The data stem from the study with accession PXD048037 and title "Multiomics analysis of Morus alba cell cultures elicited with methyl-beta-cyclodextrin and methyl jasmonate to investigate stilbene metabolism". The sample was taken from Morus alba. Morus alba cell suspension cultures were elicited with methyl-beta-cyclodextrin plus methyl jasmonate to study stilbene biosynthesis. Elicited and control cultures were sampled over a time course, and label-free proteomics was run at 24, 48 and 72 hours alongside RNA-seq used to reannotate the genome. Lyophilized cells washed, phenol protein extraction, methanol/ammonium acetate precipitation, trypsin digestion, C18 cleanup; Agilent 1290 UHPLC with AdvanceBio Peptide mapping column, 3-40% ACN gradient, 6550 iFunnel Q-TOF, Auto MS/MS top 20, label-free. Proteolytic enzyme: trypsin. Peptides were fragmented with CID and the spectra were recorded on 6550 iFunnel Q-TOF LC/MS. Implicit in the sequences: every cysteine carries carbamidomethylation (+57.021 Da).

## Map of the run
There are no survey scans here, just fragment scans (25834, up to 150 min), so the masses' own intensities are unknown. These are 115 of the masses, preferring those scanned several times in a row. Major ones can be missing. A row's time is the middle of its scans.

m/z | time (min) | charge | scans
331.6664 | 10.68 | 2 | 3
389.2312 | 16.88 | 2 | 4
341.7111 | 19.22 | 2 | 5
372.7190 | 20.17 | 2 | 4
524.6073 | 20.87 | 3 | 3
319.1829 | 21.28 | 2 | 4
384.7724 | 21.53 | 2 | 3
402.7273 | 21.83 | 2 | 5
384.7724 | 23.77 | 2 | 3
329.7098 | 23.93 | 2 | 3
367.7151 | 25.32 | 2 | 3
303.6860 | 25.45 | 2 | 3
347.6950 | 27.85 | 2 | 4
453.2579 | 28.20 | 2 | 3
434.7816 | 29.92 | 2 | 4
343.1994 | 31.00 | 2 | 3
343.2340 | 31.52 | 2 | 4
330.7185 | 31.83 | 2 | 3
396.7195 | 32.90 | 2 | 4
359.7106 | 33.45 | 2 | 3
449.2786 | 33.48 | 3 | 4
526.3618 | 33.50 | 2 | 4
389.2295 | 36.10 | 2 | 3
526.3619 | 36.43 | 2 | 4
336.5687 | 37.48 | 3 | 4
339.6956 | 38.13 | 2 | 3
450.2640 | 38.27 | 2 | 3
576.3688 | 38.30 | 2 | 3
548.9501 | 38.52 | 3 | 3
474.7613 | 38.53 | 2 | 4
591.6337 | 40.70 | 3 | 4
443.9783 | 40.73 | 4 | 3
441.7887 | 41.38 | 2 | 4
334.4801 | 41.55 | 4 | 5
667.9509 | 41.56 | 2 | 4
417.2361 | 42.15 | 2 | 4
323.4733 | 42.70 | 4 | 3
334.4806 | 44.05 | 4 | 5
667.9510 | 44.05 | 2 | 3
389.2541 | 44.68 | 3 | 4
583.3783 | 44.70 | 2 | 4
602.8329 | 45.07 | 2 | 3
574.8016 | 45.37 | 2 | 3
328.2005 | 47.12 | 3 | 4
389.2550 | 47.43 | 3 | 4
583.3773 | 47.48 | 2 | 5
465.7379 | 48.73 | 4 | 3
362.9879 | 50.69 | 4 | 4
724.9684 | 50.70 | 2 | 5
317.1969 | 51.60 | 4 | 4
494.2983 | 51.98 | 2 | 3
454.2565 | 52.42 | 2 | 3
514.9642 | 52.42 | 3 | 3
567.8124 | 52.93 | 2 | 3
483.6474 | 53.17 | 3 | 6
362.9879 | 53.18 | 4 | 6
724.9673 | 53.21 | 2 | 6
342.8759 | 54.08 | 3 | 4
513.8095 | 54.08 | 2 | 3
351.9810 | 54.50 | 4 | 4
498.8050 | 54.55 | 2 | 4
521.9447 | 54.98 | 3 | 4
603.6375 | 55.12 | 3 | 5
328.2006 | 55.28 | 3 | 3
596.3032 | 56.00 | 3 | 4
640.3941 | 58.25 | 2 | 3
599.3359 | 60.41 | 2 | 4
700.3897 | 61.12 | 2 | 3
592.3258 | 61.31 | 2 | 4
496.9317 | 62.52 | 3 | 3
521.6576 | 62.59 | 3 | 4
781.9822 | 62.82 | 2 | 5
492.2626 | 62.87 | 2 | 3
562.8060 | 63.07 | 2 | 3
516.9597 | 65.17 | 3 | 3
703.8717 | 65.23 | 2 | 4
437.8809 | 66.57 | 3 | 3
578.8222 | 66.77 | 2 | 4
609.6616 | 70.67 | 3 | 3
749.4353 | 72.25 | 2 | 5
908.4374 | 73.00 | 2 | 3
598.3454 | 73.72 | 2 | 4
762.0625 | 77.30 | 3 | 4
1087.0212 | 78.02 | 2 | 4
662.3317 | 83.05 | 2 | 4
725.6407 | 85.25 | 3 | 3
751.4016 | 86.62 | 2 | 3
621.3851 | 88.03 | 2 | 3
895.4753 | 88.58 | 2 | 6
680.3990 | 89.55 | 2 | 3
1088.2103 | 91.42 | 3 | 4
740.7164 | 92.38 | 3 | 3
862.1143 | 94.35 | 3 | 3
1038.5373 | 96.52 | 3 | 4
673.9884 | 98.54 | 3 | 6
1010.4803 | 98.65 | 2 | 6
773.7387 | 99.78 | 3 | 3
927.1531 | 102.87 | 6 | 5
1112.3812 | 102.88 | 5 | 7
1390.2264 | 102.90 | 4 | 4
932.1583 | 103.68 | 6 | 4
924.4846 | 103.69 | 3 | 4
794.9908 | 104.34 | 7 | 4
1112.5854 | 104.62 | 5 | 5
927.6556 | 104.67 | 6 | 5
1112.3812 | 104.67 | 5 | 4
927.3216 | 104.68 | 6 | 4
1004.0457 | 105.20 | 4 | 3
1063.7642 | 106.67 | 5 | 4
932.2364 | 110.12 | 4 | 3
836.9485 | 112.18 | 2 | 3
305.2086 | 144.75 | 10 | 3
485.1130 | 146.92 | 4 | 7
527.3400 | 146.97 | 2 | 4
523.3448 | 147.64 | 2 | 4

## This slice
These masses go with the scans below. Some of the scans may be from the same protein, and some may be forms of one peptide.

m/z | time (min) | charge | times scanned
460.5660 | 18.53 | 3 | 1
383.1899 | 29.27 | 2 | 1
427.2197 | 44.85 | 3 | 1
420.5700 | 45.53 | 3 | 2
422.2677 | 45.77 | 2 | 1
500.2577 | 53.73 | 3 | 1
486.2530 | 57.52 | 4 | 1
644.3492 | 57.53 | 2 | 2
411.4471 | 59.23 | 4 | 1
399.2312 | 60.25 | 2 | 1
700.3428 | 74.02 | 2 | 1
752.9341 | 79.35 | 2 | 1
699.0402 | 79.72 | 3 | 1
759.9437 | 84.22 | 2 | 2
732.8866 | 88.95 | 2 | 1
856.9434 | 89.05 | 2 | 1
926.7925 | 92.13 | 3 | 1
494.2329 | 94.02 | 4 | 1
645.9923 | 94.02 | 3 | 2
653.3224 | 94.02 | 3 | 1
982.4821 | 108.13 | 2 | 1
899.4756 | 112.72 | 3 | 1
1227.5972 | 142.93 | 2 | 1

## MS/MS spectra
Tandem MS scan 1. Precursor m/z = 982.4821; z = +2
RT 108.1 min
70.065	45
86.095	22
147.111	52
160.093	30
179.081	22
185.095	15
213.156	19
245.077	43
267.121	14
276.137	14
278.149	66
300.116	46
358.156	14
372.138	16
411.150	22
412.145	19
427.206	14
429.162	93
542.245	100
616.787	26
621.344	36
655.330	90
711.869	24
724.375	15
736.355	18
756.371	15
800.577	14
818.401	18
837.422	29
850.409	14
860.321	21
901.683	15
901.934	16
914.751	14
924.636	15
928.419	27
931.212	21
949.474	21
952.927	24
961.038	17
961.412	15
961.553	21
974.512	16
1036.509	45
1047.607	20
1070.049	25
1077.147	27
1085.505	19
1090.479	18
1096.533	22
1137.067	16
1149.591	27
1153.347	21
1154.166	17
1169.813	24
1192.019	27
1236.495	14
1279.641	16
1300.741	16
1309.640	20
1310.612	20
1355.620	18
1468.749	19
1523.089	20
Proposed peptide: [Formyl]-GVDELLCISVNDPFVMK
Reliability: high
Next best: none found
Assigned peaks: imm P = 70.07, imm L/I = 86.10, y1 = 147.11, b2 = 185.10, int(DE) = 245.08, y2 = 278.15, b3 = 300.12, b4-H2O = 411.15, b4 = 429.16, b5 = 542.25, y5 = 621.34, b6 = 655.33, y12²⁺ = 711.87, y7 = 850.41, y8 = 949.47, y9 = 1036.51, b10-H2O = 1096.53, y10 = 1149.59, y11 = 1309.64

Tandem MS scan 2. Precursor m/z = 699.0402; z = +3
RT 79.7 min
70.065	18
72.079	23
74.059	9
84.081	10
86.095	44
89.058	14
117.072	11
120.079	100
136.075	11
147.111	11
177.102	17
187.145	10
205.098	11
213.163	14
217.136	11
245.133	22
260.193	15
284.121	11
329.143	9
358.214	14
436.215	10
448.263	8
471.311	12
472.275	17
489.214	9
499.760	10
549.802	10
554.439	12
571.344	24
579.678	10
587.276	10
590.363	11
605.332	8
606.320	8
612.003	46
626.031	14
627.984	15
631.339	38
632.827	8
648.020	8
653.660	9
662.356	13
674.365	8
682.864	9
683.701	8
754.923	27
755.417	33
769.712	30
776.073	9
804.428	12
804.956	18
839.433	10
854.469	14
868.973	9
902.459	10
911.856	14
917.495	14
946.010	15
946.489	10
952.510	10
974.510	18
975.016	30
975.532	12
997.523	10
Proposed peptide: FGGPEVLELRPDVDVPDLK
Reliability: very high
Next best: none found
Assigned peaks: imm P = 70.07, imm V = 72.08, y1²⁺ = 74.06, imm K-NH3 = 84.08, imm L/I = 86.10, imm F = 120.08, y1 = 147.11, a2 = 177.10, b2 = 205.10, y2 = 260.19, y4 = 472.28, b10²⁺ = 549.80, y5 = 571.34, b6 = 587.28, y16³⁺ = 612.00, y13²⁺ = 754.92, y15²⁺ = 868.97, y16²⁺ = 917.50, y17²⁺ = 946.01, y18²⁺ = 974.51, b18²⁺ = 975.02, y9 = 997.52

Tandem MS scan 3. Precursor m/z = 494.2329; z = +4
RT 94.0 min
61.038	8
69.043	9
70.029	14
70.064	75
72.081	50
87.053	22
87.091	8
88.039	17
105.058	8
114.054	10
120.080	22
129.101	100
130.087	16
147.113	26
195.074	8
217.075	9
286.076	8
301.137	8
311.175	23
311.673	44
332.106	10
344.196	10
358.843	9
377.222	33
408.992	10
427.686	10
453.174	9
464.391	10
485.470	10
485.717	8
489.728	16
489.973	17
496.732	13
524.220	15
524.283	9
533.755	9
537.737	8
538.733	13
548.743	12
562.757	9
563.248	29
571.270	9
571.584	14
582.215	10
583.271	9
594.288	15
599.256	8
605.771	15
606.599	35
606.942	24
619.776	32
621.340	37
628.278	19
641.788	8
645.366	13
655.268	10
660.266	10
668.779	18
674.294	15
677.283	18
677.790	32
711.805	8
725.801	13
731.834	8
Proposed peptide: GVDELLCISVNDPFVMK plus a potassium ion in place of a proton (+37.956 Da), site not determined
Reliability: low
Next best: none found
Assigned peaks: imm P = 70.06, imm V = 72.08, imm D = 88.04, imm F = 120.08, a2 = 129.10, y1-NH3 = 130.09, y1 = 147.11, y5²⁺ = 311.18, int(PFV) = 344.20, y3 = 377.22, precursor-H2O⁴⁺ = 489.73, precursor-NH3⁴⁺ = 489.97, y4 = 524.28, y9²⁺ = 537.74, y5 = 621.34, y11²⁺ = 674.29

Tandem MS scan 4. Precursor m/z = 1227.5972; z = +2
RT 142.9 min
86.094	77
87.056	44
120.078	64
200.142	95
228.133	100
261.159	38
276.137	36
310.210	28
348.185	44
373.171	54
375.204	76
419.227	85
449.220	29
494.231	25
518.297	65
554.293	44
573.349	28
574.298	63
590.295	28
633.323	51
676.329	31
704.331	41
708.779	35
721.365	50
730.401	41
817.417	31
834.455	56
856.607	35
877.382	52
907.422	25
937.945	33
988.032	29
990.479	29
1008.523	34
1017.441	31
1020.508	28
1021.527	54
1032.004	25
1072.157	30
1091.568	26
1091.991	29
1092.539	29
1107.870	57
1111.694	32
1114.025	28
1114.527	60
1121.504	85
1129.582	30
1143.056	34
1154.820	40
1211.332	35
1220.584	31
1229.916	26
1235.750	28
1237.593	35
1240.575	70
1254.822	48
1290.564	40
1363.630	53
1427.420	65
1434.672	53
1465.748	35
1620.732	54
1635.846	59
Proposed peptide: NIFQAFIDAAEIMLEDDVASNK
Reliability: very high
Next best: none found
Assigned peaks: imm L/I = 86.09, a1 = 87.06, a2 = 200.14, b2 = 228.13, y2 = 261.16, y3 = 348.19, int(DVAS) = 373.17, b3 = 375.20, y4 = 419.23, y5 = 518.30, b5 = 574.30, y6 = 633.32, b6-NH3 = 704.33, b6 = 721.37, b7-NH3 = 817.42, b7 = 834.46, y8 = 877.38, y9 = 990.48, b9 = 1020.51, y19-NH3²⁺ = 1032.00, b10 = 1091.57, y20²⁺ = 1114.03, y20²⁺ iso1 = 1114.53, y10 = 1121.50, b11 = 1220.58, y12 = 1363.63, y13 = 1434.67, y15 = 1620.73

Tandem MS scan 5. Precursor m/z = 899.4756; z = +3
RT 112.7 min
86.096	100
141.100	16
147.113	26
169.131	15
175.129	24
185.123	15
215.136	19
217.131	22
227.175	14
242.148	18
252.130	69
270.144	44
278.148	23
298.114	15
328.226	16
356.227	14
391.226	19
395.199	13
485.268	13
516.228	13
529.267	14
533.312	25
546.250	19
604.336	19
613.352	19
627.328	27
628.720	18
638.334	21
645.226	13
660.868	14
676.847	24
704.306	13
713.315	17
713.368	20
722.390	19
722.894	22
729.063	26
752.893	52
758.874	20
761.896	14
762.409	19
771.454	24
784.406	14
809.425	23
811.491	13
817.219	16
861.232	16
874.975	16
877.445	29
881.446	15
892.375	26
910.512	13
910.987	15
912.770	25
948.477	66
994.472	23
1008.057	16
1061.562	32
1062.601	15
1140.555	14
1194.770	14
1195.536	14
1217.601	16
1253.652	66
Proposed peptide: LTAFELVHDNIPATLIADSAAAALMK
Reliability: high
Next best: none found
Assigned peaks: imm L/I = 86.10, y1 = 147.11, b2 = 215.14, int(PAT) = 270.14, y2 = 278.15, y5 = 533.31, b11²⁺ = 627.33, y15²⁺ = 722.39, y15²⁺ iso1 = 722.89, b14-H2O²⁺ = 752.89, b14²⁺ = 761.90, y8 = 762.41, b15-H2O²⁺ = 809.43, b16²⁺ = 874.98, y9 = 877.45, b17²⁺ = 910.51, y10 = 948.48, y11 = 1061.56, b10 = 1140.56, b11 = 1253.65

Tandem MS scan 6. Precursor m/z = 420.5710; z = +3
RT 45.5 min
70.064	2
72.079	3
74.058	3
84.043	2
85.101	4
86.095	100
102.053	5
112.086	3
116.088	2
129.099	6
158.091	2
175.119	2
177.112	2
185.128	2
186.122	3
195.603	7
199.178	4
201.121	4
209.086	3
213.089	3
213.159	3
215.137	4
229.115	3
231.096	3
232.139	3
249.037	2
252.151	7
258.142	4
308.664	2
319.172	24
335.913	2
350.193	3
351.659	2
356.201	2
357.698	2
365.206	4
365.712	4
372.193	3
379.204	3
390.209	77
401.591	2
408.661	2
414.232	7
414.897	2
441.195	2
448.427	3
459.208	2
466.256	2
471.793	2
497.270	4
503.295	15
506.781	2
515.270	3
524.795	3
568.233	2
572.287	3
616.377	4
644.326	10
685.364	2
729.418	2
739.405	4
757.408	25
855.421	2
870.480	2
Proposed peptide: GKDITELIASGR
Reliability: very high
Next best: none found
Assigned peaks: imm E-H2O = 84.04, imm L/I = 86.10, imm R-NH3 = 112.09, y1-NH3 = 158.09, y1 = 175.12, int(IA) = 185.13, b2 = 186.12, int(IT) = 215.14, int(TE) = 231.10, y2 = 232.14, y5²⁺ = 252.15, b5²⁺ = 258.14, y3 = 319.17, y4-H2O = 372.19, b7²⁺ = 379.20, y4 = 390.21, b4 = 414.23, precursor-NH3³⁺ = 414.90, int(DITE) = 459.21, b5-H2O = 497.27, y5 = 503.30, y6 = 616.38, b6 = 644.33, b7-H2O = 739.41, b7 = 757.41, b8 = 870.48

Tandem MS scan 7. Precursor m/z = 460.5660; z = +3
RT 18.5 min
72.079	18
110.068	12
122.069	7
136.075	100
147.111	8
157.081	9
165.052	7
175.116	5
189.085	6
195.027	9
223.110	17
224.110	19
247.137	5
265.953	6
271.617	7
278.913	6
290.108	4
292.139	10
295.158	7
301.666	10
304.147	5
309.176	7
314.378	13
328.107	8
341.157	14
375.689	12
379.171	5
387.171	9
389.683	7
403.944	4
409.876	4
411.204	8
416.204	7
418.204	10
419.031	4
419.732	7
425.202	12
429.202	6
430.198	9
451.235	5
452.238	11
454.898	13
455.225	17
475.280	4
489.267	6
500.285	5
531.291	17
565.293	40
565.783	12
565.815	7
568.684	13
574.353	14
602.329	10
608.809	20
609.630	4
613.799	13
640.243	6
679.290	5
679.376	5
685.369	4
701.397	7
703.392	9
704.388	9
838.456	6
Proposed peptide: YSGPHHVALNER
Reliability: very high
Next best: none found
Assigned peaks: imm V = 72.08, imm H = 110.07, imm Y = 136.08, y1 = 175.12, a2 = 223.11, b5²⁺ = 271.62, b3-H2O = 290.11, int(GPH) = 292.14, y5²⁺ = 301.67, int(SGPH) = 379.17, b4-H2O = 387.17, b7²⁺ = 389.68, b8-H2O²⁺ = 416.20, y3 = 418.20, y7²⁺ = 419.73, b8²⁺ = 425.20, int(GPHH) = 429.20, precursor-NH3³⁺ = 454.90, y4 = 531.29, y10²⁺ = 565.29, y5 = 602.33, y11²⁺ = 608.81, b6 = 679.29, y6 = 701.40, y7 = 838.46

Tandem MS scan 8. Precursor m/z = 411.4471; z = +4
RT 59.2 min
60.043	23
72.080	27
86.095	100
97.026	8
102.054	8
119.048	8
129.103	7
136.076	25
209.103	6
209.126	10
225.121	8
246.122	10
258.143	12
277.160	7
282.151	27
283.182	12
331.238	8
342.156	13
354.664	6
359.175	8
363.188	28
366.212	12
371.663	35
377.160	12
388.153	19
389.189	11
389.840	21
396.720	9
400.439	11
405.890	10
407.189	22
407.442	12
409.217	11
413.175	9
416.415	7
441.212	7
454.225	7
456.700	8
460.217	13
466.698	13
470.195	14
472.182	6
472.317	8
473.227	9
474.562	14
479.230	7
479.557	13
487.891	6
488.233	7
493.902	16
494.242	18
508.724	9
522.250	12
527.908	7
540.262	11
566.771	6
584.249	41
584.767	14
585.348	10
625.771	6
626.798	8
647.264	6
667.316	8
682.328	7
Proposed peptide: no reliable match

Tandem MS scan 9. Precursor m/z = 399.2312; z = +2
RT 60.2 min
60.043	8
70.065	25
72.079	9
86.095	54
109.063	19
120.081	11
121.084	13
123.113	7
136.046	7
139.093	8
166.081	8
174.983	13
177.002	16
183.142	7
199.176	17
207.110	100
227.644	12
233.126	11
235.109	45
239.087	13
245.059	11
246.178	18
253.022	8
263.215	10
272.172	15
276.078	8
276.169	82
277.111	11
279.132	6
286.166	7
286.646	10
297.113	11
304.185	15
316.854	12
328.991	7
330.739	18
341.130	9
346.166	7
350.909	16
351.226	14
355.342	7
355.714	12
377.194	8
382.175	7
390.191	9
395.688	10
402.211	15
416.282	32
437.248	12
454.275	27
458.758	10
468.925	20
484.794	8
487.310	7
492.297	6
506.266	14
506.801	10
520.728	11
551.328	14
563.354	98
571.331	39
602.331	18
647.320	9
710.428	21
Proposed peptide: SFFGIVK
Reliability: moderate
Next best: none found
Assigned peaks: imm S = 60.04, imm V = 72.08, imm L/I = 86.10, imm F = 120.08, a2 = 207.11, b2 = 235.11, y2 = 246.18, y6²⁺ = 355.71, b3 = 382.18, y4 = 416.28, y5 = 563.35, y6 = 710.43

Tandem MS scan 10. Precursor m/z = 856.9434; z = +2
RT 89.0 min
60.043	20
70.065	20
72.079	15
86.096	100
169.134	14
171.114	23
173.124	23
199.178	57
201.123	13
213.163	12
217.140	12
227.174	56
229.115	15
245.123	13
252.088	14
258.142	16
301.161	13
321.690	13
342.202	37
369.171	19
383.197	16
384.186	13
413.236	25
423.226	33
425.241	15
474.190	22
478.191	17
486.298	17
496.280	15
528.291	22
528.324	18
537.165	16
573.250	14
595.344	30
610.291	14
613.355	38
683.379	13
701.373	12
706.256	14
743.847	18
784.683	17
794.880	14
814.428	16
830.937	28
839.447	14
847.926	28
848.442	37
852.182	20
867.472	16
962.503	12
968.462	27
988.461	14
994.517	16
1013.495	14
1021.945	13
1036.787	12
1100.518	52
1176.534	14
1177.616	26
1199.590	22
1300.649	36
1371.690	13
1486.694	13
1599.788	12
Proposed peptide: LLDATVSNFESIFEK
Reliability: very high
Next best: none found
Assigned peaks: imm S = 60.04, imm V = 72.08, imm L/I = 86.10, a2 = 199.18, int(TV) = 201.12, b2 = 227.17, y2-H2O = 258.14, b3 = 342.20, b4 = 413.24, y3 = 423.23, int(SNFE) = 478.19, b5-H2O = 496.28, b6-H2O = 595.34, b6 = 613.36, y13²⁺ = 743.85, b8 = 814.43, precursor-H2O²⁺ = 847.93, precursor-NH3²⁺ = 848.44, y8 = 1013.50, y9 = 1100.52, y10 = 1199.59, y11 = 1300.65, y12 = 1371.69, y13 = 1486.69, y14 = 1599.79

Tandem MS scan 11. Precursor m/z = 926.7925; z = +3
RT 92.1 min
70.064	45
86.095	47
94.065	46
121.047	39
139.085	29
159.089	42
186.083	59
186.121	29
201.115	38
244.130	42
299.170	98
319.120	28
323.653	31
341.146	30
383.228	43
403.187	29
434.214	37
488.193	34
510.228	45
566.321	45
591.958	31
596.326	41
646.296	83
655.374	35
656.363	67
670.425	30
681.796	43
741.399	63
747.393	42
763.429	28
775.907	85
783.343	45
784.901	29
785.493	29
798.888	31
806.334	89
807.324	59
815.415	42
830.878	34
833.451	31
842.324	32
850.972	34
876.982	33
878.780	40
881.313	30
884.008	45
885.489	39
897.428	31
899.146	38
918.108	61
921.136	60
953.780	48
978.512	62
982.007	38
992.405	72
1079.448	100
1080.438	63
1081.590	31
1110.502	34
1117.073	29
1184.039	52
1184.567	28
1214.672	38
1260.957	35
Proposed peptide: ANLILFLADKDPSTSLSWCPDCVR
Reliability: high
Next best: none found
Assigned peaks: imm P = 70.06, imm L/I = 86.10, imm W = 159.09, b3 = 299.17, y5²⁺ = 323.65, y3 = 434.21, y7-NH3²⁺ = 488.19, y5 = 646.30, b6-NH3 = 655.37, b12²⁺ = 656.36, y11-H2O²⁺ = 681.80, b14-H2O²⁺ = 741.40, b7 = 785.49, y6 = 806.33, b18-NH3²⁺ = 978.51, y7 = 992.41, y8 = 1079.45, y20²⁺ = 1184.04, b11 = 1214.67

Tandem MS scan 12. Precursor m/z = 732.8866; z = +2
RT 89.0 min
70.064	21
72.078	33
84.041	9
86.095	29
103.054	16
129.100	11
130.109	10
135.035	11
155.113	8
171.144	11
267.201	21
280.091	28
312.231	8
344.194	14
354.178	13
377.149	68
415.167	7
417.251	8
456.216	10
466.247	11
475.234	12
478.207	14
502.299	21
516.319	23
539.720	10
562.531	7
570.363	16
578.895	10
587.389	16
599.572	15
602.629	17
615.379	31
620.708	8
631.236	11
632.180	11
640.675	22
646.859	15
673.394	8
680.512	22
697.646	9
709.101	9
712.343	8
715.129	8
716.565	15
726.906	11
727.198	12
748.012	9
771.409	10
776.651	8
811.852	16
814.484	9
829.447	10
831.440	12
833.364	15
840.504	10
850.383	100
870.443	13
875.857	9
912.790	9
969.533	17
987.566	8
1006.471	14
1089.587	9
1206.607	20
Proposed peptide: VVLFGVPGAFTPTC
Reliability: very high
Next best: none found
Assigned peaks: imm P = 70.06, imm V = 72.08, imm L/I = 86.10, y2 = 280.09, b3 = 312.23, y3 = 377.15, int(VLFG) = 417.25, b5 = 516.32, a6 = 587.39, b6 = 615.38, b9 = 840.50, y8 = 850.38, b10 = 987.57, y10 = 1006.47

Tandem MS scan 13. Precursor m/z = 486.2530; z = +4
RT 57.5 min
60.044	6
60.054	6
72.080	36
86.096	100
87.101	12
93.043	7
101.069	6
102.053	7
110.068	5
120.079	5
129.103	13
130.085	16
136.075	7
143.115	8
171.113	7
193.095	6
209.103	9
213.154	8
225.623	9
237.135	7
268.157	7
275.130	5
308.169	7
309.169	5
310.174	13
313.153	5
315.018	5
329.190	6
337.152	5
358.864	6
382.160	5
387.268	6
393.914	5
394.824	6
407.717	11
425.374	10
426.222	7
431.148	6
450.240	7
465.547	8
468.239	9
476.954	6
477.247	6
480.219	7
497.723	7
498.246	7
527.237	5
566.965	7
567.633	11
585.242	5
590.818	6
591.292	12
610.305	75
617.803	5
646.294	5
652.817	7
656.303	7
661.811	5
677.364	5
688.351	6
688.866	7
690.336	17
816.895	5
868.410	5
Proposed peptide: LGAAHLGLGHFDDAVSAYK
Reliability: very high
Next best: none found
Assigned peaks: imm S = 60.04, imm V = 72.08, imm L/I = 86.10, imm L/I iso1 = 87.10, imm H = 110.07, imm F = 120.08, y1-H2O = 129.10, y1-NH3 = 130.09, imm Y = 136.08, a2 = 143.12, b2 = 171.11, int(AH) = 209.10, b5²⁺ = 225.62, int(HLG) = 308.17, y2 = 310.17, b11³⁺ = 358.86, b5 = 450.24, y4 = 468.24, y14³⁺ = 498.25, y17³⁺ = 591.29, y18³⁺ = 610.31, b13²⁺ = 652.82, y12²⁺ = 661.81, b14²⁺ = 688.35, y13²⁺ = 690.34, b17²⁺ = 816.90, y8 = 868.41

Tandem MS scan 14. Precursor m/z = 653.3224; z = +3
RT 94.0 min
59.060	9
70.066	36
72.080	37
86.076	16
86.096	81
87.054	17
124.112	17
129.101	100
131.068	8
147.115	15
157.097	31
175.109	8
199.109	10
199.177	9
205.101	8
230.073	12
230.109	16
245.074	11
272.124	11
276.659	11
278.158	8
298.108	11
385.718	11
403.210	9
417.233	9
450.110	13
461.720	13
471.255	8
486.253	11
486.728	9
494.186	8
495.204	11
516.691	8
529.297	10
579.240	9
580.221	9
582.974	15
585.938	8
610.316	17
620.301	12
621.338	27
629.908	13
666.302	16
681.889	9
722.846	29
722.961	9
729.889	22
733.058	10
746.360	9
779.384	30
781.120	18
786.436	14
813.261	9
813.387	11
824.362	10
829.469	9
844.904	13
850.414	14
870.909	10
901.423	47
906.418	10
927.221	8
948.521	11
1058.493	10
Compared with scan 1, the neutral mass is about 6.00 Da lighter. Shared peaks include that scan's y1, y2 and y5.
Proposed peptide: GVDELLCISVNDPFVMK plus a sodium ion in place of a proton (+21.982 Da), site not determined
Reliability: high
Next best: none found
Assigned peaks: imm P = 70.07, imm V = 72.08, imm L/I = 86.10, imm N = 87.05, a2 = 129.10, y2-NH3²⁺ = 131.07, y1 = 147.12, b2 = 157.10, int(DE) = 245.07, b3 = 272.12, y2 = 278.16, y5 = 621.34, y11²⁺ = 666.30, y12²⁺ = 722.85, y13²⁺ = 779.38, y15²⁺ = 901.42, y9 = 1058.49

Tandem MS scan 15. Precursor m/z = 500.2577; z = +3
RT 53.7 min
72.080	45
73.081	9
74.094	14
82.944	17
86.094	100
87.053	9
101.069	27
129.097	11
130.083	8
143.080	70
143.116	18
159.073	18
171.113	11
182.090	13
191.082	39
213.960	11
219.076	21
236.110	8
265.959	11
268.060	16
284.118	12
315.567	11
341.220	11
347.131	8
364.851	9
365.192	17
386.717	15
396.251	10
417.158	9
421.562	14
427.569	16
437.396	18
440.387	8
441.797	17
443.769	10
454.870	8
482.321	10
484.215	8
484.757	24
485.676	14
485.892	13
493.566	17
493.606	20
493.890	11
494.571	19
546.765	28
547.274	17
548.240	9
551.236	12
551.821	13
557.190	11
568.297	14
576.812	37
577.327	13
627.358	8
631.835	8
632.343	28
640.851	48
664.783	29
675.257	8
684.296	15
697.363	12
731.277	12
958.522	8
Proposed peptide: none found

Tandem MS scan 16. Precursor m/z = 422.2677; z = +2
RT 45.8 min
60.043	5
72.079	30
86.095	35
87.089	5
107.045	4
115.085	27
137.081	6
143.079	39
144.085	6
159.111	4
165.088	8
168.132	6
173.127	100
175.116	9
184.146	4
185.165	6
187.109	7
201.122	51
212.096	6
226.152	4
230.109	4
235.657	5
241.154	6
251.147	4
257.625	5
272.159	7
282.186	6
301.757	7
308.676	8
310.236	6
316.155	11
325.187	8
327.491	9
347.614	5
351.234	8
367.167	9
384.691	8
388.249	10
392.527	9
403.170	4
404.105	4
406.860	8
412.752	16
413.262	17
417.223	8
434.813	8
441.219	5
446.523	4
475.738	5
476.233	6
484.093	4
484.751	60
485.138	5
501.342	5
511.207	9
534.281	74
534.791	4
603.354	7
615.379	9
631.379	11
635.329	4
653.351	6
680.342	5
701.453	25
Proposed peptide: AASLLQIK
Reliability: high
Next best: none found
Assigned peaks: imm S = 60.04, imm L/I = 86.10, a2 = 115.09, b2 = 143.08, b3 = 230.11, int(ASL) = 272.16, b4-H2O = 325.19, y6²⁺ = 351.23, y3 = 388.25, precursor-H2O²⁺ = 413.26, y4 = 501.34, y6 = 701.45

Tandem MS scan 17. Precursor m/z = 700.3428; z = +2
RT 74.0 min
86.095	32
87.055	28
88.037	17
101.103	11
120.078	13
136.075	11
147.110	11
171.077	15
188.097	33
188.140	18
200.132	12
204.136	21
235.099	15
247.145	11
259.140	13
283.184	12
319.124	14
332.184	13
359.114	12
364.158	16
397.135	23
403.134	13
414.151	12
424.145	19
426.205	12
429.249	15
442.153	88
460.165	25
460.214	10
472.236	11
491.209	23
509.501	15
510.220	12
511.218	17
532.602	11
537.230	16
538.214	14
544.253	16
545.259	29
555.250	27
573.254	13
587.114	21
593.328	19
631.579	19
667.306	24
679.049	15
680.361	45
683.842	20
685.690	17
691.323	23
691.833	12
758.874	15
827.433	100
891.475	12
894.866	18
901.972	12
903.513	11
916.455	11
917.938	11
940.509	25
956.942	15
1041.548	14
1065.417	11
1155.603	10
Proposed peptide: EDNTIFSFELGK
Reliability: very high
Next best: none found
Assigned peaks: imm L/I = 86.10, imm N = 87.06, imm F = 120.08, y1 = 147.11, y2 = 204.14, b3 = 359.11, b4-H2O = 442.15, b4 = 460.17, int(FSFE) = 511.22, a5 = 545.26, b5-H2O = 555.25, b5 = 573.25, y5 = 593.33, y6 = 680.36, precursor-H2O²⁺ = 691.32, precursor-NH3²⁺ = 691.83, y7 = 827.43, y8 = 940.51, y9 = 1041.55, y10 = 1155.60

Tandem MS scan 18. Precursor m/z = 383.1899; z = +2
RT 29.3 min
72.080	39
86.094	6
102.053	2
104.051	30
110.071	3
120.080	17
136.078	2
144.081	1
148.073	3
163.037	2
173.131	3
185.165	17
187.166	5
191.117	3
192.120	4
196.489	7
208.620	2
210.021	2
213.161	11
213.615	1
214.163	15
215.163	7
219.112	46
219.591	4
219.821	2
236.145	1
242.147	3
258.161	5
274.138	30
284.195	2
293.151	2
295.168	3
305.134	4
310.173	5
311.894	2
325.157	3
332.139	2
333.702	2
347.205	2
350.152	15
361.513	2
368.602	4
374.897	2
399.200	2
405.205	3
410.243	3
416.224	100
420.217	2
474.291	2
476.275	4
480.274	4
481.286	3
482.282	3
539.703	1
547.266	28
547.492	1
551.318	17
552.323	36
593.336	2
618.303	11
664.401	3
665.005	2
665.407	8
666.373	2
Proposed peptide: FAMPSGR
Reliability: low
Next best: none found
Assigned peaks: imm M = 104.05, imm F = 120.08, a2 = 191.12, y4²⁺ = 208.62, b2 = 219.11, y5²⁺ = 274.14, b3-H2O = 332.14, b3 = 350.15, y4-NH3 = 399.20, y4 = 416.22, y5 = 547.27, y6 = 618.30

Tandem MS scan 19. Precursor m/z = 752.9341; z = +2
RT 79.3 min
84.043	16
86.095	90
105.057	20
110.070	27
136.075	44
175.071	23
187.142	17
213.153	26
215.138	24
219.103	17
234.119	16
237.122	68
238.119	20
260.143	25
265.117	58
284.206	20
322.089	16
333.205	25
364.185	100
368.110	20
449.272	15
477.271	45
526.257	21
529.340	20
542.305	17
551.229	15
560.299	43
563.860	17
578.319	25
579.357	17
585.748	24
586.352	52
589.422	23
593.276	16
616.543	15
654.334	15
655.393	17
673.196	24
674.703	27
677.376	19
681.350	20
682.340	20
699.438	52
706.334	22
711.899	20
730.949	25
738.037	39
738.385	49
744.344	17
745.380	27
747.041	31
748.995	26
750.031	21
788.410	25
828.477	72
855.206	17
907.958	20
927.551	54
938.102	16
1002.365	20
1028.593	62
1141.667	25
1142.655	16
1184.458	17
Proposed peptide: TYVITVEIPGVSVK
Reliability: very high
Next best: none found
Assigned peaks: imm E-H2O = 84.04, imm L/I = 86.10, imm Y = 136.08, int(IT-CO) = 187.14, int(IT) = 215.14, a2 = 237.12, b2 = 265.12, b3 = 364.19, a4 = 449.27, b4 = 477.27, b5-H2O = 560.30, b5 = 578.32, y6 = 586.35, b6 = 677.38, y7 = 699.44, b7-H2O = 788.41, y8 = 828.48, y9 = 927.55, y10 = 1028.59, y11 = 1141.67

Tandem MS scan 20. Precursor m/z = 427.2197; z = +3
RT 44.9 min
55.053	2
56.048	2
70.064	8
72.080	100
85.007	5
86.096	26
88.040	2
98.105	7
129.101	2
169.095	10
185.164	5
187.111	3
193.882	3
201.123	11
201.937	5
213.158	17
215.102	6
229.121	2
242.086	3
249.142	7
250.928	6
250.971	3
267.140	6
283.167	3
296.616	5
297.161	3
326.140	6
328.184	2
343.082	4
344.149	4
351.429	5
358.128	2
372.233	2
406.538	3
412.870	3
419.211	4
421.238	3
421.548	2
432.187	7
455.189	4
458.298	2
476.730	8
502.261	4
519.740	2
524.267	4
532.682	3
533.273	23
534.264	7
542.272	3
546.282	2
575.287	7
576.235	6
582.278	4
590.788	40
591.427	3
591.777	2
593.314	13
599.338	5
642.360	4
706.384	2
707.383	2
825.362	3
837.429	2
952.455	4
Proposed peptide: VIDDVLDDFTK
Reliability: high
Next best: none found
Assigned peaks: imm V = 72.08, imm L/I = 86.10, imm D = 88.04, y1-H2O = 129.10, a2 = 185.16, b2 = 213.16, int(DV) = 215.10, b3 = 328.18, y8²⁺ = 476.73, b5-H2O = 524.27, b5 = 542.27, y10-NH3²⁺ = 582.28, y10²⁺ = 590.79, y7 = 837.43, y8 = 952.46

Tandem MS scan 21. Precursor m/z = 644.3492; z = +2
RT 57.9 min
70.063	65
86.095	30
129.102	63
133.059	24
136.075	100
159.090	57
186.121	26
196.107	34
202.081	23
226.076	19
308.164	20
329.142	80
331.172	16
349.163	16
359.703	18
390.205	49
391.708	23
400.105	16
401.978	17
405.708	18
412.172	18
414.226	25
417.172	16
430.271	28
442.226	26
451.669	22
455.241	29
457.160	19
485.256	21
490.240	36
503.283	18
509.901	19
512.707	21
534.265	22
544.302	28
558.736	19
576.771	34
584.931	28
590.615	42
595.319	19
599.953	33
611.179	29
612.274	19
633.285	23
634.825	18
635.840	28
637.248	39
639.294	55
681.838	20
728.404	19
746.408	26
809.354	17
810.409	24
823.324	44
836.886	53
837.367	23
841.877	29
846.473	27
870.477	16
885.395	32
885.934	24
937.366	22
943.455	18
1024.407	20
Proposed peptide: unassigned

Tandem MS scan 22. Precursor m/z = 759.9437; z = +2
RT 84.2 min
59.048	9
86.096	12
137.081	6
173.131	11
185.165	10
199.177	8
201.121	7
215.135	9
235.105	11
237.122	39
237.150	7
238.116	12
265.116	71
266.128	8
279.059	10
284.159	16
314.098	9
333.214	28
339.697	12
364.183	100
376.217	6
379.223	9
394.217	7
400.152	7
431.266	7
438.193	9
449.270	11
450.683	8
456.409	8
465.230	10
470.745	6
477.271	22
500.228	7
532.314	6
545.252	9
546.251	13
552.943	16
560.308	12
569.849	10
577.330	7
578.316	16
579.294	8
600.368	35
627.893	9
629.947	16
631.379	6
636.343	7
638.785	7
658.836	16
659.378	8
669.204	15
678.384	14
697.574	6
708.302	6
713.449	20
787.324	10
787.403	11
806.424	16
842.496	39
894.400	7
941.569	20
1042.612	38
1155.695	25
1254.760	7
Proposed peptide: no confident match

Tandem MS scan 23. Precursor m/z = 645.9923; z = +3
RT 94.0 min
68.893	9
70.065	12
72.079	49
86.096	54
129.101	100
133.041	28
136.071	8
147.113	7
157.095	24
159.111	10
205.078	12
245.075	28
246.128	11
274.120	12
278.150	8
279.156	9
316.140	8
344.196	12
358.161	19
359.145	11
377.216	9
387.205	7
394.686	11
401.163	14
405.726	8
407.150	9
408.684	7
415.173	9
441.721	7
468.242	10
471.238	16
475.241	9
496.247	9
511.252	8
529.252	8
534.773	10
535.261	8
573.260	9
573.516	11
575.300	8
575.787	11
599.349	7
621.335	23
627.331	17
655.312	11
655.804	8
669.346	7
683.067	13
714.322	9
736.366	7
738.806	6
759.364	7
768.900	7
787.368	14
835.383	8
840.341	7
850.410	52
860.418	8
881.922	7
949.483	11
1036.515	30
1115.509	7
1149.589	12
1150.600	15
Relative to scan 14, this peptide measures about 21.99 Da lighter. Shared peaks include that scan's b2, y1, y2 and y5. Moved by the same mass, divided by the ion's charge: that scan's y9 to 1036.52, y11²⁺ to 655.31.
Proposed peptide: GVDELLCISVNDPFVMK
Reliability: very high
Next best: none found
Assigned peaks: imm P = 70.07, imm V = 72.08, imm L/I = 86.10, a2 = 129.10, imm C(cam) = 133.04, y1 = 147.11, b2 = 157.10, int(DE) = 245.08, int(LC-CO) = 246.13, int(LC) = 274.12, y2 = 278.15, int(PFV) = 344.20, int(DEL) = 358.16, y3 = 377.22, int(LLC) = 387.21, b4 = 401.16, y8²⁺ = 475.24, b5-H2O = 496.25, y10²⁺ = 575.30, y5 = 621.34, b6 = 627.33, y11²⁺ = 655.31, y6 = 736.37, a7 = 759.36, b7 = 787.37, y7 = 850.41, y15-NH3²⁺ = 881.92, y8 = 949.48, y9 = 1036.52, y10 = 1149.59, y10 iso1 = 1150.60

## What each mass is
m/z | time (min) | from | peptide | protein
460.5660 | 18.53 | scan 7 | YSGPHHVALNER | inorganic diphosphatase (W9SD68)
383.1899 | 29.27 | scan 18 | FAMPSGR (only a guess) | SHSP domain-containing protein (W9RLQ2), if the peptide is right
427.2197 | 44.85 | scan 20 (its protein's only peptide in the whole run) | VIDDVLDDFTK | Protein FLOWERING LOCUS T (W9S048) (rests on one peptide)
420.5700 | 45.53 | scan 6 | GKDITELIASGR | 60S acidic ribosomal protein P2B (W9QTA2)
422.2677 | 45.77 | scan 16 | AASLLQIK | protein disulfide-isomerase (W9R659)
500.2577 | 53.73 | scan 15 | unknown | -
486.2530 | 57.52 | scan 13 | LGAAHLGLGHFDDAVSAYK | Heat shock protein STI (W9R4M6)
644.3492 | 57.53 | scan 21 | unknown | -
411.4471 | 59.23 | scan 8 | unknown | -
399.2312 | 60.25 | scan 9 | SFFGIVK (uncertain) | protein disulfide-isomerase (W9R659), if the peptide is right
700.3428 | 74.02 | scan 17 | EDNTIFSFELGK | peptidylprolyl isomerase (W9RQL9)
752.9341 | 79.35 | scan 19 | TYVITVEIPGVSVK | SHSP domain-containing protein (W9RLQ2)
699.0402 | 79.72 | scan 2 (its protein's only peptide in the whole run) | FGGPEVLELRPDVDVPDLK | Reticulon-4-interacting protein 1 (W9RFJ4) (rests on one peptide)
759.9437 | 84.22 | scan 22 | unknown | -
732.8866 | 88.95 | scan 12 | VVLFGVPGAFTPTC | Glutaredoxin-dependent peroxiredoxin (W9SEV0)
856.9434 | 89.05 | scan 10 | LLDATVSNFESIFEK | Thioredoxin-like protein Clot (W9QYW1)
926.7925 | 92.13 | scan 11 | ANLILFLADKDPSTSLSWCPDCVR | Thioredoxin-like protein Clot (W9QYW1)
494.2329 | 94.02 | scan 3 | GVDELLCISVNDPFVMK and a potassium ion in place of a proton (+37.956 Da), position not fixed by the fragments (only a guess) | Glutaredoxin-dependent peroxiredoxin (W9SEV0), if the peptide is right
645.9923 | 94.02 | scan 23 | GVDELLCISVNDPFVMK | Glutaredoxin-dependent peroxiredoxin (W9SEV0)
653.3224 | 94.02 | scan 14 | GVDELLCISVNDPFVMK and a sodium ion in place of a proton (+21.982 Da), position not fixed by the fragments | Glutaredoxin-dependent peroxiredoxin (W9SEV0)
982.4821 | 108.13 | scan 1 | [Formyl]-GVDELLCISVNDPFVMK | Glutaredoxin-dependent peroxiredoxin (W9SEV0)
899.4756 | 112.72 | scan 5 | LTAFELVHDNIPATLIADSAAAALMK | Methylthioribose-1-phosphate isomerase (W9QSI1)
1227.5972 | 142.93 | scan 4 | NIFQAFIDAAEIMLEDDVASNK | Methylthioribose-1-phosphate isomerase (W9QSI1)

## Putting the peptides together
- Scans 1, 12, 14 and 23: 2 peptides of Glutaredoxin-dependent peroxiredoxin (L484_001936, W9SEV0, Morus notabilis). These scans cover residues 38-51 and 70-86 of its 162 residues. Scan 3 may belong here too.
- Scans 4 and 5: 2 peptides of Methylthioribose-1-phosphate isomerase (L484_027414, W9QSI1, Morus notabilis). These scans cover residues 126-147 and 217-242 of its 371 residues.
- Scans 10 and 11: 2 peptides of Thioredoxin-like protein Clot (L484_013059, W9QYW1, Morus notabilis). These scans cover residues 5-19 and 29-52 of its 132 residues.